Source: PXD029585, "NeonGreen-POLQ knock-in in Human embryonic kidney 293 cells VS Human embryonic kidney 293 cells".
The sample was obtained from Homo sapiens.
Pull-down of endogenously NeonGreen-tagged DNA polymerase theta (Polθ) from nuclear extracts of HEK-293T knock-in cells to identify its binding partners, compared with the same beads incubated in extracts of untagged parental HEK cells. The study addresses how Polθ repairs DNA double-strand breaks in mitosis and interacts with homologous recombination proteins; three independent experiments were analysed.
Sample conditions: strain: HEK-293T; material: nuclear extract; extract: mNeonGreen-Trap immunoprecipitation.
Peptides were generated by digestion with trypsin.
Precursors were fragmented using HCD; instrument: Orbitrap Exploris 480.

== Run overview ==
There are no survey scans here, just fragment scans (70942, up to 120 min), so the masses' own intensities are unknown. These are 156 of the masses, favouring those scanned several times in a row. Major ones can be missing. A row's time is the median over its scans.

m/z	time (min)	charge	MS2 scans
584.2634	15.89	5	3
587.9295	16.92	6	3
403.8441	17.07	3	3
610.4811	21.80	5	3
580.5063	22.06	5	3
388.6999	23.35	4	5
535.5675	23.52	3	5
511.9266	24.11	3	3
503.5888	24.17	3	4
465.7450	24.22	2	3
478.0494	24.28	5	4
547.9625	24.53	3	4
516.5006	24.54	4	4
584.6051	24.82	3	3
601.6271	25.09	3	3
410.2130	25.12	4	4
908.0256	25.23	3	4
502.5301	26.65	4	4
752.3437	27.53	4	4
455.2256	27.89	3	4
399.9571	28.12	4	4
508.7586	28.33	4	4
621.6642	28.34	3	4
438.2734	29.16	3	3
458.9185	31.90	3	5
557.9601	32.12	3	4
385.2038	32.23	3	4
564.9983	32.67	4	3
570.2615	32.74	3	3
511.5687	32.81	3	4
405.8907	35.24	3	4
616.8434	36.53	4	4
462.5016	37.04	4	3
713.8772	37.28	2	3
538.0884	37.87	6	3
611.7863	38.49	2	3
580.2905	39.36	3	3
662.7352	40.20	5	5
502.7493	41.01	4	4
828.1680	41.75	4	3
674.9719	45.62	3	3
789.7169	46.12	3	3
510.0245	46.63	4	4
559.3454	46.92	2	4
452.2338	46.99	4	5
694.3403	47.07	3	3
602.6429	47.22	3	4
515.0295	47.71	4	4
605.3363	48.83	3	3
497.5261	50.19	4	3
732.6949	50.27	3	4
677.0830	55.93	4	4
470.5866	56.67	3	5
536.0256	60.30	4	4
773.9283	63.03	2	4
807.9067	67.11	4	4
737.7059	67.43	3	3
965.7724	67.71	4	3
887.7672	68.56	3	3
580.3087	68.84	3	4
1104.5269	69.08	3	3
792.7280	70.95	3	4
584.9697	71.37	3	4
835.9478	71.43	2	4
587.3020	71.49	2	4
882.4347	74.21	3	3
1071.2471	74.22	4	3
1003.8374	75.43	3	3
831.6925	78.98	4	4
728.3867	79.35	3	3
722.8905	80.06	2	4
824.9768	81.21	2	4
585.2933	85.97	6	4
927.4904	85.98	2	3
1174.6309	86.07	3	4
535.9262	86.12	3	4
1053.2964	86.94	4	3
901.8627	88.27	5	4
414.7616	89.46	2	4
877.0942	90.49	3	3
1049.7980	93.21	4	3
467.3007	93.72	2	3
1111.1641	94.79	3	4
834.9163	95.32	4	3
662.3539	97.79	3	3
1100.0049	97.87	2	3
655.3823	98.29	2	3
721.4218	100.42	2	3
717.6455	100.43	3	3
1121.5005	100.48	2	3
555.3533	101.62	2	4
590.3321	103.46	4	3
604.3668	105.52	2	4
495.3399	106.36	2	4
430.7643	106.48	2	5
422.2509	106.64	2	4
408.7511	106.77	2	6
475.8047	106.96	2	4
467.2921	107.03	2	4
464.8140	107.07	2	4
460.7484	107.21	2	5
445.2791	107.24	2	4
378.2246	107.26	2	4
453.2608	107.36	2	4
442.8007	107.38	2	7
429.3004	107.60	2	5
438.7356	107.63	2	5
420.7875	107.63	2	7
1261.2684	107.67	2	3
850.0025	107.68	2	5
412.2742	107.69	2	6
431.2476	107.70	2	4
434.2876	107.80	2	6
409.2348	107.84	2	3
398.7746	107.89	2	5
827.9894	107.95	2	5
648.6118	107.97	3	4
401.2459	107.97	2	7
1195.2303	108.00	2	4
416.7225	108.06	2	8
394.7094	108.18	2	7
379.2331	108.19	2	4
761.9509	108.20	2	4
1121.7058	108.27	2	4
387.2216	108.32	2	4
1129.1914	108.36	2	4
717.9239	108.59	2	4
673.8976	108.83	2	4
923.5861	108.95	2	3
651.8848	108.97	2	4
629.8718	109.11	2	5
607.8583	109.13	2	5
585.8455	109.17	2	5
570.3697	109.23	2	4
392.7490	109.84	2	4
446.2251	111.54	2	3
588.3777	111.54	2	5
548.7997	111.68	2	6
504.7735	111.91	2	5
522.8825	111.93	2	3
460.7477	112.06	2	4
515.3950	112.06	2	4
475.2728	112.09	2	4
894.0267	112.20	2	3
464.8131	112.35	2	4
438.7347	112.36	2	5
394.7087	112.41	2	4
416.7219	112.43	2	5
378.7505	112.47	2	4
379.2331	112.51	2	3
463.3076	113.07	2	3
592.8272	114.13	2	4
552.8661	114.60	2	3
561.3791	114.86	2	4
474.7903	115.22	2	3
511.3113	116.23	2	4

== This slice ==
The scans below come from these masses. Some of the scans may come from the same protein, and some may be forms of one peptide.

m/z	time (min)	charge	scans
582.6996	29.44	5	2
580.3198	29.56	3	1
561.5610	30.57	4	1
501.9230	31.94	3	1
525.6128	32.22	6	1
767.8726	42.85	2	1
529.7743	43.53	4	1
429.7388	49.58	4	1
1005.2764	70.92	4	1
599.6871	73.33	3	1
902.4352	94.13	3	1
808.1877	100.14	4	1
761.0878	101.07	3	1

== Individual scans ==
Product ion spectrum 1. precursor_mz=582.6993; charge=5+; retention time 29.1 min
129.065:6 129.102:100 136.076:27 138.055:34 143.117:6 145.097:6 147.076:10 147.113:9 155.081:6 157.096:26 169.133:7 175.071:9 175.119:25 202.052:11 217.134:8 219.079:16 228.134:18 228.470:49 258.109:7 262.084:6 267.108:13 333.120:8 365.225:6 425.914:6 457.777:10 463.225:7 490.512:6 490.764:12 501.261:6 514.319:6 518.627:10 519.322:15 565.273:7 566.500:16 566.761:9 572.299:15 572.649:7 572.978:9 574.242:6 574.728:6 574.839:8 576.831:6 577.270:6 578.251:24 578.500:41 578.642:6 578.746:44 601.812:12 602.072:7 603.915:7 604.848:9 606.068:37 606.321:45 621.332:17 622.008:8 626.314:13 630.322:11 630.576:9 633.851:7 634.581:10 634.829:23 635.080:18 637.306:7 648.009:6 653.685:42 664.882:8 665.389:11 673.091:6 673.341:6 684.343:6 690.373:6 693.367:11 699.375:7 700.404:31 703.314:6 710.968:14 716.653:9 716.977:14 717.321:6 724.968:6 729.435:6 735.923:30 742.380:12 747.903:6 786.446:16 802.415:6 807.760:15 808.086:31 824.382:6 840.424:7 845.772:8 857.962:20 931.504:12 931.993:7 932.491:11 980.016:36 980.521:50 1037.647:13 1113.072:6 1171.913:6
Possible peptides:
* GVAM(ox)NPVEHPFGGGNHQHIGKPSTIRR - very high, 99%
Source protein: Large ribosomal subunit protein uL2 (RPL8, P62917)
Peak identities: 129.102 a2, 157.096 b2, 175.119 y1, 228.134 b3, 333.120 int(AM(ox)N), 365.225 y6^2, 457.777 y8^2, 514.319 y9^2, 621.332 y17^3, 653.685 y18^3, 699.375 y19^3, 729.435 y6, 742.380 y20^3, 807.760 y22^3, 845.772 y23^3, 857.962 y16^2, 931.504 y17^2, 980.016 y18^2, 980.521 y18^2 iso1, 1113.072 y20^2

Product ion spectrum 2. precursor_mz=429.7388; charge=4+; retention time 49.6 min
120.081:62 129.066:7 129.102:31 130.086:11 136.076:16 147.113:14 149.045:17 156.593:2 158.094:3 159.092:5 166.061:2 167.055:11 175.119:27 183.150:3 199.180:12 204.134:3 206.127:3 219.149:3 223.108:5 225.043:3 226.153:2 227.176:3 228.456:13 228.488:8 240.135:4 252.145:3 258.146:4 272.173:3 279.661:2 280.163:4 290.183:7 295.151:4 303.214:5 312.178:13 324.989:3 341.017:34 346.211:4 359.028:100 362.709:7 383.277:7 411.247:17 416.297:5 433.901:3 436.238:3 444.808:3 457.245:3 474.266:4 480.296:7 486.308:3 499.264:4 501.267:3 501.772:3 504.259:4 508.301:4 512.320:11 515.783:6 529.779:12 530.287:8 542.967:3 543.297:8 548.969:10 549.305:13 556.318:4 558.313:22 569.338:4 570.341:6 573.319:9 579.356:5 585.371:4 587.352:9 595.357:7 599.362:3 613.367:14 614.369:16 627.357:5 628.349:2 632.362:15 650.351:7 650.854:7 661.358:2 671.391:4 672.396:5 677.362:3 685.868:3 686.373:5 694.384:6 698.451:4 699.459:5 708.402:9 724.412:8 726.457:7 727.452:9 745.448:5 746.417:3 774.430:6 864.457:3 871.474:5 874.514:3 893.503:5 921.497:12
Possible peptides:
* AGTRLQAFFHIQAQK - very high, 99%
Source protein: Bromodomain adjacent to zinc finger domain protein 1A (BAZ1A, Q9NRL2)
Peak identities: 120.081 imm F, 129.066 b2, 129.102 y1-H2O, 130.086 y1-NH3, 147.113 y1, 258.146 y2-NH3, 346.211 y3, 362.709 y6^2, 436.238 y7^2, 457.245 y4-NH3, 474.266 y4, 501.267 y8-NH3^2, 501.772 y8-NH3^2 iso1, 548.969 y14^3, 549.305 y14^3 iso1, 587.352 y5, 599.362 a6, 627.357 b6, 677.362 b12-NH3^2, 685.868 b12^2, 686.373 b12^2 iso1, 724.412 y6, 871.474 y7
Further peaks fit a co-eluting peptide: RLLETLFVHR, 3+, precursor 428.59. Ions: 175.119 y1, 312.178 y2, 383.277 b3, 411.247 y3, 512.320 b4, 558.313 y4, 613.367 b5

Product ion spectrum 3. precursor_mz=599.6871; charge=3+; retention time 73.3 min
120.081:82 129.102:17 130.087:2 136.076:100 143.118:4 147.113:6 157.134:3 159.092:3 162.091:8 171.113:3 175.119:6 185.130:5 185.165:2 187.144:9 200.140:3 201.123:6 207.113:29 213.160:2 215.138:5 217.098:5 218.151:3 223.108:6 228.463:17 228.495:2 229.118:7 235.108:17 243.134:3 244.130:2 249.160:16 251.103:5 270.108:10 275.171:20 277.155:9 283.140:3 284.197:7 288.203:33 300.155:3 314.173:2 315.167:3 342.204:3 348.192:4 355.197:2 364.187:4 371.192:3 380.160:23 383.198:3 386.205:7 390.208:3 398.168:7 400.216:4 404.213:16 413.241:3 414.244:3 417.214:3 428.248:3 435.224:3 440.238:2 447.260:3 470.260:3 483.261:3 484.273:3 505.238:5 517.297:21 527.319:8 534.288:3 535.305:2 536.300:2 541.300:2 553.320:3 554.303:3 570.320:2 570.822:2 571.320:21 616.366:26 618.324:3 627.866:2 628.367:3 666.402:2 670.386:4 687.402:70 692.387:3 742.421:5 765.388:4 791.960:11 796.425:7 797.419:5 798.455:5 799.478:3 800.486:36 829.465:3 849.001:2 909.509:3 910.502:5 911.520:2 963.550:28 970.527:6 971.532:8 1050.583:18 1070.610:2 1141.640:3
Possible peptides:
* TLGSLRNILYLLHQR - very high, 99%
Source protein: Peroxisomal membrane protein PMP34 (SLC25A17, O43808)
Peak identities: 136.076 imm Y, 175.119 y1, 187.144 a2, 215.138 b2, 428.248 b8^2, 440.238 y3, 535.305 y4-H2O, 536.300 y4-NH3, 553.320 y4, 628.367 b6, 666.402 y5, 742.421 b7, 791.960 y13^2, 829.465 y6
Further peaks fit a co-eluting peptide: FSYLAVIEGAK, 2+, precursor 599.33. Ions: 147.113 y1, 218.151 y2, 235.108 b2, 275.171 y3, 398.168 b3, 404.213 y4, 517.297 y5, 616.366 y6, 687.402 y7, 800.486 y8, 963.550 y9, 1050.583 y10

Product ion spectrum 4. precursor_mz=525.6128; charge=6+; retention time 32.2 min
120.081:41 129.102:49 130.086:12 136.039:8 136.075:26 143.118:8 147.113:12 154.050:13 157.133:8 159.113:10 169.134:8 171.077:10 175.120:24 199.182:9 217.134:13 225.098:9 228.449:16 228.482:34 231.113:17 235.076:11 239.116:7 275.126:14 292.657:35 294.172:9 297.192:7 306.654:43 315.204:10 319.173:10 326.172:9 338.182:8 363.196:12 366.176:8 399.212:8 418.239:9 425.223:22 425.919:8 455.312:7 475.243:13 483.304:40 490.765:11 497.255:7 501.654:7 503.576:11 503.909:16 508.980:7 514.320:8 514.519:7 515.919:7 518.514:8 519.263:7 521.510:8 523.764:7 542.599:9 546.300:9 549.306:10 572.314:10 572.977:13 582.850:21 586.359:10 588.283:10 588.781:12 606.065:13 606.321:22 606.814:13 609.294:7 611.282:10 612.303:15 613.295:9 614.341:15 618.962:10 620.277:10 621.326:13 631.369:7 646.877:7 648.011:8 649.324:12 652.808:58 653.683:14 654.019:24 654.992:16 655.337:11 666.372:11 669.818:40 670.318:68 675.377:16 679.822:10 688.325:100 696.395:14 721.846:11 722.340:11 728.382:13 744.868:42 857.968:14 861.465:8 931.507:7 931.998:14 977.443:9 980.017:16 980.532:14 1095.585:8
Relative to scan 1, this peptide measures about 239.17 Da heavier. Shared peaks include scan 1's y1, y9^2, y16^2, y17^2, y17^3, y18^2 and y18^3.
Possible peptides:
* VRGVAMNPVEHPFGGGNHQHIGKPSTIRR - high, 90%
Source protein: Large ribosomal subunit protein uL2 (RPL8, P62917)
Peak identities: 120.081 b2-NH3^2, 175.120 y1, 483.304 b5, 514.320 y9^2, 572.314 y16^3, 582.850 y10^2, 614.341 b6, 621.326 y17^3, 646.877 y11^2, 653.683 y18^3, 654.019 y18^3 iso1, 728.382 b7, 857.968 y16^2, 931.507 y17^2, 980.017 y18^2

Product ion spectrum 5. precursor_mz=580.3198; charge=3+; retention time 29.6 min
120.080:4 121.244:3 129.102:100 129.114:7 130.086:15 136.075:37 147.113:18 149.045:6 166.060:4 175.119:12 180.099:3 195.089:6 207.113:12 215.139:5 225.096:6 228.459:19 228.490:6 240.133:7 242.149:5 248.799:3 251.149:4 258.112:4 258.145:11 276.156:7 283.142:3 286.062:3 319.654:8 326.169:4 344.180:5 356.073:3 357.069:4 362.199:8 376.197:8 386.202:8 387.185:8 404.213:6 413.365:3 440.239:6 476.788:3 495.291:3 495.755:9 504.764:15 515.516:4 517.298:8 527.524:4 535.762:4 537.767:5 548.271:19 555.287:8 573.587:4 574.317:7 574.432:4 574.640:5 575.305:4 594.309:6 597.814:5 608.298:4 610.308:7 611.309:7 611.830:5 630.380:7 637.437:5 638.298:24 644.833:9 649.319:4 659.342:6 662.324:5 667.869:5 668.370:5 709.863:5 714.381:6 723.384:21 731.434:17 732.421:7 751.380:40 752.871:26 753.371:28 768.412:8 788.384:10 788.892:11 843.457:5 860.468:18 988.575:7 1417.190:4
Possible peptides:
* GHRESALKETLLQEK - very high, 99%
Source protein: Bromodomain adjacent to zinc finger domain protein 1A (BAZ1A, Q9NRL2)
Peak identities: 129.102 y1-H2O, 129.114 imm R, 130.086 y1-NH3, 147.113 y1, 195.089 b2, 258.145 y2-H2O, 276.156 y2, 319.654 b6^2, 326.169 int(ETL-H2O), 344.180 int(ETL), 376.197 b7^2, 386.202 y3-H2O, 387.185 y3-NH3, 404.213 y3, 440.239 b8^2, 495.755 b9-H2O^2, 504.764 b9^2, 517.298 y4, 555.287 b10^2, 574.317 prec-H2O^3, 574.640 prec-NH3^3, 610.308 a6, 611.830 b11^2, 630.380 y5, 638.298 b6, 668.370 b12^2, 723.384 a7, 731.434 y6, 751.380 b7, 860.468 y7, 988.575 y8

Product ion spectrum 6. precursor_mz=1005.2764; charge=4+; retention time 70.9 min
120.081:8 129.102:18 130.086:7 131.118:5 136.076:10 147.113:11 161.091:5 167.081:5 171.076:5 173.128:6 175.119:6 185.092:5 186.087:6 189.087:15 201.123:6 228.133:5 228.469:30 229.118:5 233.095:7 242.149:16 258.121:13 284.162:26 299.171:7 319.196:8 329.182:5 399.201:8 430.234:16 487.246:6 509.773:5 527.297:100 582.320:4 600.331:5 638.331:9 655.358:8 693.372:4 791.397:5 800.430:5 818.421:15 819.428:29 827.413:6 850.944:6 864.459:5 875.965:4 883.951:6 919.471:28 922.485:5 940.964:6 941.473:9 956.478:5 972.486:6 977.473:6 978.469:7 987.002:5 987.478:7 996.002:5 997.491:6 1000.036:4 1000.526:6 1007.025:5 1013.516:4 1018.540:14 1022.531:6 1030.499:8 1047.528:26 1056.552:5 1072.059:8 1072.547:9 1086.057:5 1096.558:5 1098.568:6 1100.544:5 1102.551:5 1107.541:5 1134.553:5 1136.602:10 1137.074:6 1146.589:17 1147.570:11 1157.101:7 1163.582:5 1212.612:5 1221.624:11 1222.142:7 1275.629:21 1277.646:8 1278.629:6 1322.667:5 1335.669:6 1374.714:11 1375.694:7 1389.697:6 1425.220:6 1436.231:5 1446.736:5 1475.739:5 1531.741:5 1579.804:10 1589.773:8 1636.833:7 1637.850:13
Possible peptides:
* TSLQGLTGTPLVAGSPIRHENAVQGSAVEVQTYQPPWK picked at isotope +1 - very high, 99%
Source protein: Insulin gene enhancer protein ISL-2 (ISL2, Q96A47)
Peak identities: 129.102 y1-H2O, 130.086 y1-NH3, 136.076 imm Y, 147.113 y1, 161.091 a2, 167.081 int(SP-H2O), 171.076 b2-H2O, 173.128 int(SL-CO), 185.092 int(SP), 186.087 int(QG), 189.087 b2, 201.123 int(SL), 228.133 int(VQ), 229.118 int(VE), 242.149 int(LQ), 284.162 b3-H2O, 299.171 int(LQG), 329.182 int(SLQ), 430.234 b4, 487.246 b5, 527.297 y4, 582.320 b6-H2O, 600.331 b6, 638.331 y10^2, 655.358 y5, 818.421 y6, 819.428 y6 iso1, 919.471 y7, 1000.036 b20-NH3^2, 1000.526 prec-H2O^4, 1030.499 y8-NH3, 1047.528 y8, 1056.552 b21-H2O^2, 1134.553 y20^2, 1146.589 y9, 1212.612 y21^2, 1275.629 y10, 1374.714 y11, 1389.697 y25^2, 1425.220 y26^2, 1436.231 b29^2, 1579.804 y29^2, 1589.773 y14

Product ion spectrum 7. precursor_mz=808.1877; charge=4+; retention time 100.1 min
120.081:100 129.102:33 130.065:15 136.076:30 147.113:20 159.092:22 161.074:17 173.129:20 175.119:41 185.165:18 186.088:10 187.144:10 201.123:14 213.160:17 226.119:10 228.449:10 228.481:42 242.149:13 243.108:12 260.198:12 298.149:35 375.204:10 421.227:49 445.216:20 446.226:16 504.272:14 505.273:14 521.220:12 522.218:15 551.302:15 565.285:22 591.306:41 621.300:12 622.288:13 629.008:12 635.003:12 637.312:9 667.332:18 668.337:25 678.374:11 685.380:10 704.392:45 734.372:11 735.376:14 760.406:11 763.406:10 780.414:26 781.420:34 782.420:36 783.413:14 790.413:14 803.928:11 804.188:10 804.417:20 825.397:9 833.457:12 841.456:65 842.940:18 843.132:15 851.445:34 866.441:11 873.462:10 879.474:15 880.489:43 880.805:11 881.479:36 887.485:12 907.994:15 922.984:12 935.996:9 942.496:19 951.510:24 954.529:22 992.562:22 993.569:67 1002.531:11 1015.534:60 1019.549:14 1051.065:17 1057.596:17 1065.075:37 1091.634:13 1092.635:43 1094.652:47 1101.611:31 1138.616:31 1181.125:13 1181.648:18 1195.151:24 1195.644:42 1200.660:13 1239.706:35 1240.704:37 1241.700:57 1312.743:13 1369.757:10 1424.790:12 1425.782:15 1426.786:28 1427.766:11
Possible peptides:
* TVLDRWRESLLSSASLSQVFLHLSTLDR - very high, 99%
Source protein: Bromodomain adjacent to zinc finger domain protein 1A (BAZ1A, Q9NRL2)
Peak identities: 120.081 imm F, 159.092 imm W, 173.129 a2, 175.119 y1, 201.123 b2, 375.204 int(QVF), 421.227 y7^2, 504.272 y4, 551.302 y9^2, 591.306 y5, 685.380 b11^2, 704.392 y6, 763.406 b13-H2O^2, 803.928 prec-NH3^4, 841.456 y7, 842.940 b15-NH3^2, 851.445 b15^2, 880.489 b23^3, 887.485 y16^2, 907.994 b16^2, 942.496 b17-H2O^2, 951.510 b17^2, 954.529 y8, 1015.534 b18^2, 1065.075 b19^2, 1101.611 y9, 1138.616 b20^2, 1195.151 b21^2, 1195.644 b21^2 iso1, 1200.660 y10, 1369.757 b11

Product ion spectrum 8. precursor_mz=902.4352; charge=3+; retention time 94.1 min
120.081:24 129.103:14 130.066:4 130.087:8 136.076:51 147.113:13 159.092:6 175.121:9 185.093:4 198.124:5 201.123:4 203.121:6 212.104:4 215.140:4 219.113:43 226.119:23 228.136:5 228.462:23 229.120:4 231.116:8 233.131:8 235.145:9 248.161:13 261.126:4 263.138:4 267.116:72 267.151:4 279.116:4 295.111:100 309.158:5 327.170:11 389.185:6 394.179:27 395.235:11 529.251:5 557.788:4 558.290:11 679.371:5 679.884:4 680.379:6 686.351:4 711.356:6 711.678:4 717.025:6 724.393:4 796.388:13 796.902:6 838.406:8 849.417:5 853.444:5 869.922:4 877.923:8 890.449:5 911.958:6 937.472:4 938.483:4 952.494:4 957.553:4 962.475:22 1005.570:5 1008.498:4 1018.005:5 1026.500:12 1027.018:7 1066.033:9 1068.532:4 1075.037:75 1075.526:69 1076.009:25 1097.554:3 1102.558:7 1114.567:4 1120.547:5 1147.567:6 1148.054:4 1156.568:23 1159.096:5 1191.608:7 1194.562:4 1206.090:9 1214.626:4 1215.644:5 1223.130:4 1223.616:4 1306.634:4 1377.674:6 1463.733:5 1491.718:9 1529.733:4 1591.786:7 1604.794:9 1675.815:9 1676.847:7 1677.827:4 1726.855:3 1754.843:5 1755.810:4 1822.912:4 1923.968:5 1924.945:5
Possible peptides:
* YMVYPQTFALNADRWYQYFTK - very high, 99%
Source protein: Large ribosomal subunit protein mL65 (MRPS30, Q9NP92)
Peak identities: 120.081 imm F, 129.103 y1-H2O, 130.087 y1-NH3, 136.076 imm Y, 147.113 y1, 159.092 imm W, 198.124 int(PQ-CO), 203.121 int(MV-CO), 219.113 int(FA), 226.119 int(PQ), 228.136 int(LN), 231.116 int(MV), 233.131 int(YP-CO), 235.145 int(VY-CO), 248.161 y2, 261.126 int(YP), 263.138 int(VY), 267.116 a2, 295.111 b2, 389.185 int(YPQ), 394.179 b3, 395.235 y3, 529.251 int(ADRW), 558.290 y4, 686.351 y5, 838.406 y13^2, 849.417 y6, 911.958 y14^2, 962.475 y15^2, 1018.005 y16-NH3^2, 1026.500 y16^2, 1066.033 y17-H2O^2, 1075.037 y17^2, 1147.567 y18-H2O^2, 1148.054 y18-NH3^2, 1156.568 y18^2, 1191.608 y8, 1206.090 y19^2, 1306.634 y9, 1377.674 y10, 1491.718 y11, 1604.794 y12, 1675.815 y13, 1822.912 y14, 1923.968 y15

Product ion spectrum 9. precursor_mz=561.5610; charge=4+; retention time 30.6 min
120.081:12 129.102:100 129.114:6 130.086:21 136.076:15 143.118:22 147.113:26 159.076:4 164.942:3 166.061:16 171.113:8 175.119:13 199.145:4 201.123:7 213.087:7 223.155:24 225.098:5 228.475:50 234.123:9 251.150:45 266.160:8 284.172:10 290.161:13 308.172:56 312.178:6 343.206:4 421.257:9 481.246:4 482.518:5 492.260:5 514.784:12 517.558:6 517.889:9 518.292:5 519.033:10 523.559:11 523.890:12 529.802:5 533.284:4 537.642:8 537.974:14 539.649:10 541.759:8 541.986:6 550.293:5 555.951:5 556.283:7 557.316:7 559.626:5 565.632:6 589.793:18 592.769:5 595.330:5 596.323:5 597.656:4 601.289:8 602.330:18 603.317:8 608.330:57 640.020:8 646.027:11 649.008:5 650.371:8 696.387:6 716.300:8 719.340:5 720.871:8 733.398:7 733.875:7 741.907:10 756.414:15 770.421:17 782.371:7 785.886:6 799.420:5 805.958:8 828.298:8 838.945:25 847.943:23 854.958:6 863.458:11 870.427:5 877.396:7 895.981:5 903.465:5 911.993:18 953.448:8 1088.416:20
Possible peptides:
* GLHLPDAGSGRQPALRPHVHK - high, 90%
Source protein: Insulin gene enhancer protein ISL-2 (ISL2, Q96A47)
Peak identities: 129.102 y1-H2O, 129.114 imm R, 130.086 y1-NH3, 143.118 a2, 147.113 y1, 171.113 b2, 266.160 y2-H2O, 284.172 y2, 290.161 b3-H2O, 308.172 b3, 421.257 b4, 519.033 y19^4, 537.642 y15^3, 537.974 y15^3 iso1, 608.330 y17^3, 646.027 y18^3, 805.958 y15^2, 854.958 y16-NH3^2, 863.458 y16^2, 911.993 y17^2

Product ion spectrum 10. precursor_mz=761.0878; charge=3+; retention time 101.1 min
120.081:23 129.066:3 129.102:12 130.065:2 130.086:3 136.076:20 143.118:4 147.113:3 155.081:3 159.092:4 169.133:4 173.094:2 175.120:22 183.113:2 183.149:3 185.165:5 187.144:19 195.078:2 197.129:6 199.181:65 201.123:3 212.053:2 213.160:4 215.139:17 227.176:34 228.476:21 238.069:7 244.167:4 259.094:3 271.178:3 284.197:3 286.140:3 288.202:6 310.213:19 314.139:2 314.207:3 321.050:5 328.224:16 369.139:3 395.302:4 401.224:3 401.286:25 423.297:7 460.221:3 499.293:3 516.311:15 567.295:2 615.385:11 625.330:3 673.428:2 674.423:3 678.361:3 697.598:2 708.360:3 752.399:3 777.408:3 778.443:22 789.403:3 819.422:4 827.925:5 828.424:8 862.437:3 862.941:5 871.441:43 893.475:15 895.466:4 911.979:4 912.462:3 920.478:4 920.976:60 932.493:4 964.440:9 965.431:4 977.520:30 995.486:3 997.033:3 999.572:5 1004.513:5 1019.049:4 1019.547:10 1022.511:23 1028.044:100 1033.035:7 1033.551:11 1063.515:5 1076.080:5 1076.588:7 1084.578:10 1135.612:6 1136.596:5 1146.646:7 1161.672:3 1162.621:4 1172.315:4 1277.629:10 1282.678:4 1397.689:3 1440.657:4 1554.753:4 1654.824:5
Possible peptides:
* LLTLVSTRDFIEDYVDILR - very high, 99%
Source protein: Bromodomain adjacent to zinc finger domain protein 1A (BAZ1A, Q9NRL2)
Peak identities: 120.081 imm F, 136.076 imm Y, 175.120 y1, 185.165 int(LV-CO), 187.144 int(LT-CO), 197.129 int(LT-H2O), 199.181 a2, 213.160 int(LV), 215.139 int(LT), 227.176 b2, 271.178 y2-NH3, 288.202 y2, 310.213 b3-H2O, 314.207 int(TLV), 328.224 b3, 401.286 y3, 423.297 b4-H2O, 499.293 y4-NH3, 516.311 y4, 615.385 y5, 752.399 b13^2, 777.408 y12^2, 778.443 y6, 819.422 y13-NH3^2, 827.925 y13^2, 828.424 y13^2 iso1, 862.437 y14-H2O^2, 862.941 y14-NH3^2, 871.441 y14^2, 893.475 y7, 911.979 y15-H2O^2, 912.462 y15-NH3^2, 920.976 y15^2, 977.520 y16^2, 999.572 b9, 1004.513 y8-H2O, 1019.049 y17-H2O^2, 1019.547 y17-NH3^2, 1022.511 y8, 1028.044 y17^2, 1076.080 y18-NH3^2, 1076.588 y18-NH3^2 iso1, 1084.578 y18^2, 1135.612 y9, 1146.646 b10, 1282.678 y10, 1397.689 y11, 1654.824 y13

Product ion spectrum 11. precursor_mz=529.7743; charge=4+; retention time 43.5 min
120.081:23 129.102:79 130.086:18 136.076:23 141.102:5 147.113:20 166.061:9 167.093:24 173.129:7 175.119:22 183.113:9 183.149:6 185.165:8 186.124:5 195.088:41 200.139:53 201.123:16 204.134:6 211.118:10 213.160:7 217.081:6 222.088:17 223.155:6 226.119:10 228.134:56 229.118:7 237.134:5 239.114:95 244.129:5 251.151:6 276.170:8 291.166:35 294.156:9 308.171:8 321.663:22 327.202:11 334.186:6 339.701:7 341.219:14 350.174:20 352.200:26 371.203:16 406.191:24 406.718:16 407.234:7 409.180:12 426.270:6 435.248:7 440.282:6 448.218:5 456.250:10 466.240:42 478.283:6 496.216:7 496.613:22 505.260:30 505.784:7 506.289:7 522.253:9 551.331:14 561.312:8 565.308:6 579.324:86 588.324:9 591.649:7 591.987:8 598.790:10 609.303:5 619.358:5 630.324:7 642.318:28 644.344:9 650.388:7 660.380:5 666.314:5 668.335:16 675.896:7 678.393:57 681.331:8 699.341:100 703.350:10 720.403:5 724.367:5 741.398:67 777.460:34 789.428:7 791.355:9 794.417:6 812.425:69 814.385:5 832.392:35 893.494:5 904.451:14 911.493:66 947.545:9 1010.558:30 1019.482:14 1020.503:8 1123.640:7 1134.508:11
Possible peptides:
* IDDLRYQIDDKPNNQIR - high, 90%
Source protein: Large ribosomal subunit protein mL65 (MRPS30, Q9NP92)
Peak identities: 136.076 imm Y, 175.119 y1, 201.123 a2, 229.118 b2, 371.203 y6^2, 435.248 y7^2, 591.649 y14^3, 591.987 y14^3 iso1, 644.344 y5, 668.335 y16^3, 724.367 y6-NH3, 741.398 y6, 904.451 b7

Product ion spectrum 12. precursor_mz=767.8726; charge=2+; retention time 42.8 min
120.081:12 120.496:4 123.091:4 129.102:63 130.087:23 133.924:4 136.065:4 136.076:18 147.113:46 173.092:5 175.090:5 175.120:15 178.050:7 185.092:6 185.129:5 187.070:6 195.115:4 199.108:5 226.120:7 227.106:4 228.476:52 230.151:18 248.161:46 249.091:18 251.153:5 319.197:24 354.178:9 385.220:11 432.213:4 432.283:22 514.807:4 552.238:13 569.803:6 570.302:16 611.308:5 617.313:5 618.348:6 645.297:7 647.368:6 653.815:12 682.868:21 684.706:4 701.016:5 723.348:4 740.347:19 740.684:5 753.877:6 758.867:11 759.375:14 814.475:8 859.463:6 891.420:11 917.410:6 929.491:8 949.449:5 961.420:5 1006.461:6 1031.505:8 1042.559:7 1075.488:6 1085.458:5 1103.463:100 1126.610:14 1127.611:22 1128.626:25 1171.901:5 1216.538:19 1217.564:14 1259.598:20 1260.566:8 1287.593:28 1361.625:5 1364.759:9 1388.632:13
Possible peptides: none found

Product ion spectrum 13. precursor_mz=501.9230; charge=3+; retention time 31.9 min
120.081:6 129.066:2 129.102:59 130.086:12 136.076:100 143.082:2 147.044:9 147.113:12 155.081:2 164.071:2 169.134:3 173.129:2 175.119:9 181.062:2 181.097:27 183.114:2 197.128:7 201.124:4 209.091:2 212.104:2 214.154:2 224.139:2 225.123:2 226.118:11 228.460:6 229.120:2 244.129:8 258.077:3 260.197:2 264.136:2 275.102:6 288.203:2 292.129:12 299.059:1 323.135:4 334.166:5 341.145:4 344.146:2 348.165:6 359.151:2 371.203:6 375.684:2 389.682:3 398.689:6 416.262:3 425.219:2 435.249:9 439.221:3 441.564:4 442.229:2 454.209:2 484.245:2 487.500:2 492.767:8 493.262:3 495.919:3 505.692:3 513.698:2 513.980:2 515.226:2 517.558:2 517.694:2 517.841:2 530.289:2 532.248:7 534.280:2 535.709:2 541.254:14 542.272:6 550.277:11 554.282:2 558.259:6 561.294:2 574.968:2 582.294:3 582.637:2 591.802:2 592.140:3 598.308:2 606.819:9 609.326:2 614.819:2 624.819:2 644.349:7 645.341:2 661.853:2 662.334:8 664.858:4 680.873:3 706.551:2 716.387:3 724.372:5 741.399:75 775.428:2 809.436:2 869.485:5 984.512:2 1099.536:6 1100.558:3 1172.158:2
Relative to scan 11, this peptide measures about 612.32 Da lighter. Shared peaks include that scan's y1, y5, y6, y6^2 and y7^2. Shifted by that mass: that scan's b7 to 292.129 (b2 here).
Possible peptides:
* YQIDDKPNNQIR - very high, 99%
Source protein: Large ribosomal subunit protein mL65 (MRPS30, Q9NP92)
Peak identities: 136.076 imm Y, 175.119 y1, 201.124 int(ID-CO), 212.104 int(PN), 229.120 int(ID), 244.129 int(DK), 264.136 a2, 275.102 b2-NH3, 288.203 y2, 292.129 b2, 344.146 int(IDD), 371.203 y6^2, 416.262 y3, 435.249 y7^2, 484.245 y8-NH3^2, 492.767 y8^2, 495.919 prec-H2O^3, 550.277 y9^2, 598.308 y10-NH3^2, 606.819 y10^2, 644.349 y5, 661.853 y11-H2O^2, 662.334 y11-NH3^2, 724.372 y6-NH3, 741.399 y6, 869.485 y7, 984.512 y8, 1099.536 y9

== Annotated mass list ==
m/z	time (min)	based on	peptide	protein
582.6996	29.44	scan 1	GVAM(ox)NPVEHPFGGGNHQHIGKPSTIRR	RPL8
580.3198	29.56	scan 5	GHRESALKETLLQEK	BAZ1A
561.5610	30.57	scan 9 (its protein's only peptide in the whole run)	GLHLPDAGSGRQPALRPHVHK	ISL2 (rests on one peptide)
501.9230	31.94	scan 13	YQIDDKPNNQIR	MRPS30
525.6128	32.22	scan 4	VRGVAMNPVEHPFGGGNHQHIGKPSTIRR	RPL8
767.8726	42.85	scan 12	unassigned	-
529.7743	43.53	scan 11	IDDLRYQIDDKPNNQIR	MRPS30
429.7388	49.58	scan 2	AGTRLQAFFHIQAQK	BAZ1A
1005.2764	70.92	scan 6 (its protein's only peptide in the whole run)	TSLQGLTGTPLVAGSPIRHENAVQGSAVEVQTYQPPWK picked at isotope +1	ISL2 (rests on one peptide)
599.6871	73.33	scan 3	TLGSLRNILYLLHQR	SLC25A17
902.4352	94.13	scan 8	YMVYPQTFALNADRWYQYFTK	MRPS30
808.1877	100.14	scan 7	TVLDRWRESLLSSASLSQVFLHLSTLDR	BAZ1A
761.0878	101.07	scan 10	LLTLVSTRDFIEDYVDILR	BAZ1A

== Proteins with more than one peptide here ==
- Scans 1 and 4: 2 peptides of Large ribosomal subunit protein uL2 (RPL8, P62917). These scans cover residues 199-227 of its 257 residues.
- Scans 2, 5, 7 and 10: 4 peptides of Bromodomain adjacent to zinc finger domain protein 1A (BAZ1A, Q9NRL2). These scans cover residues 624-642, 912-926, 1111-1138 and 1518-1532 of its 1556 residues.
- Scans 6 and 9: 2 peptides of Insulin gene enhancer protein ISL-2 (ISL2, Q96A47). These scans cover residues 166-186 and 265-302 of its 359 residues.
- Scans 8, 11 and 13: 3 peptides of Large ribosomal subunit protein mL65 (MRPS30, Q9NP92). These scans cover residues 91-111 and 226-242 of its 439 residues.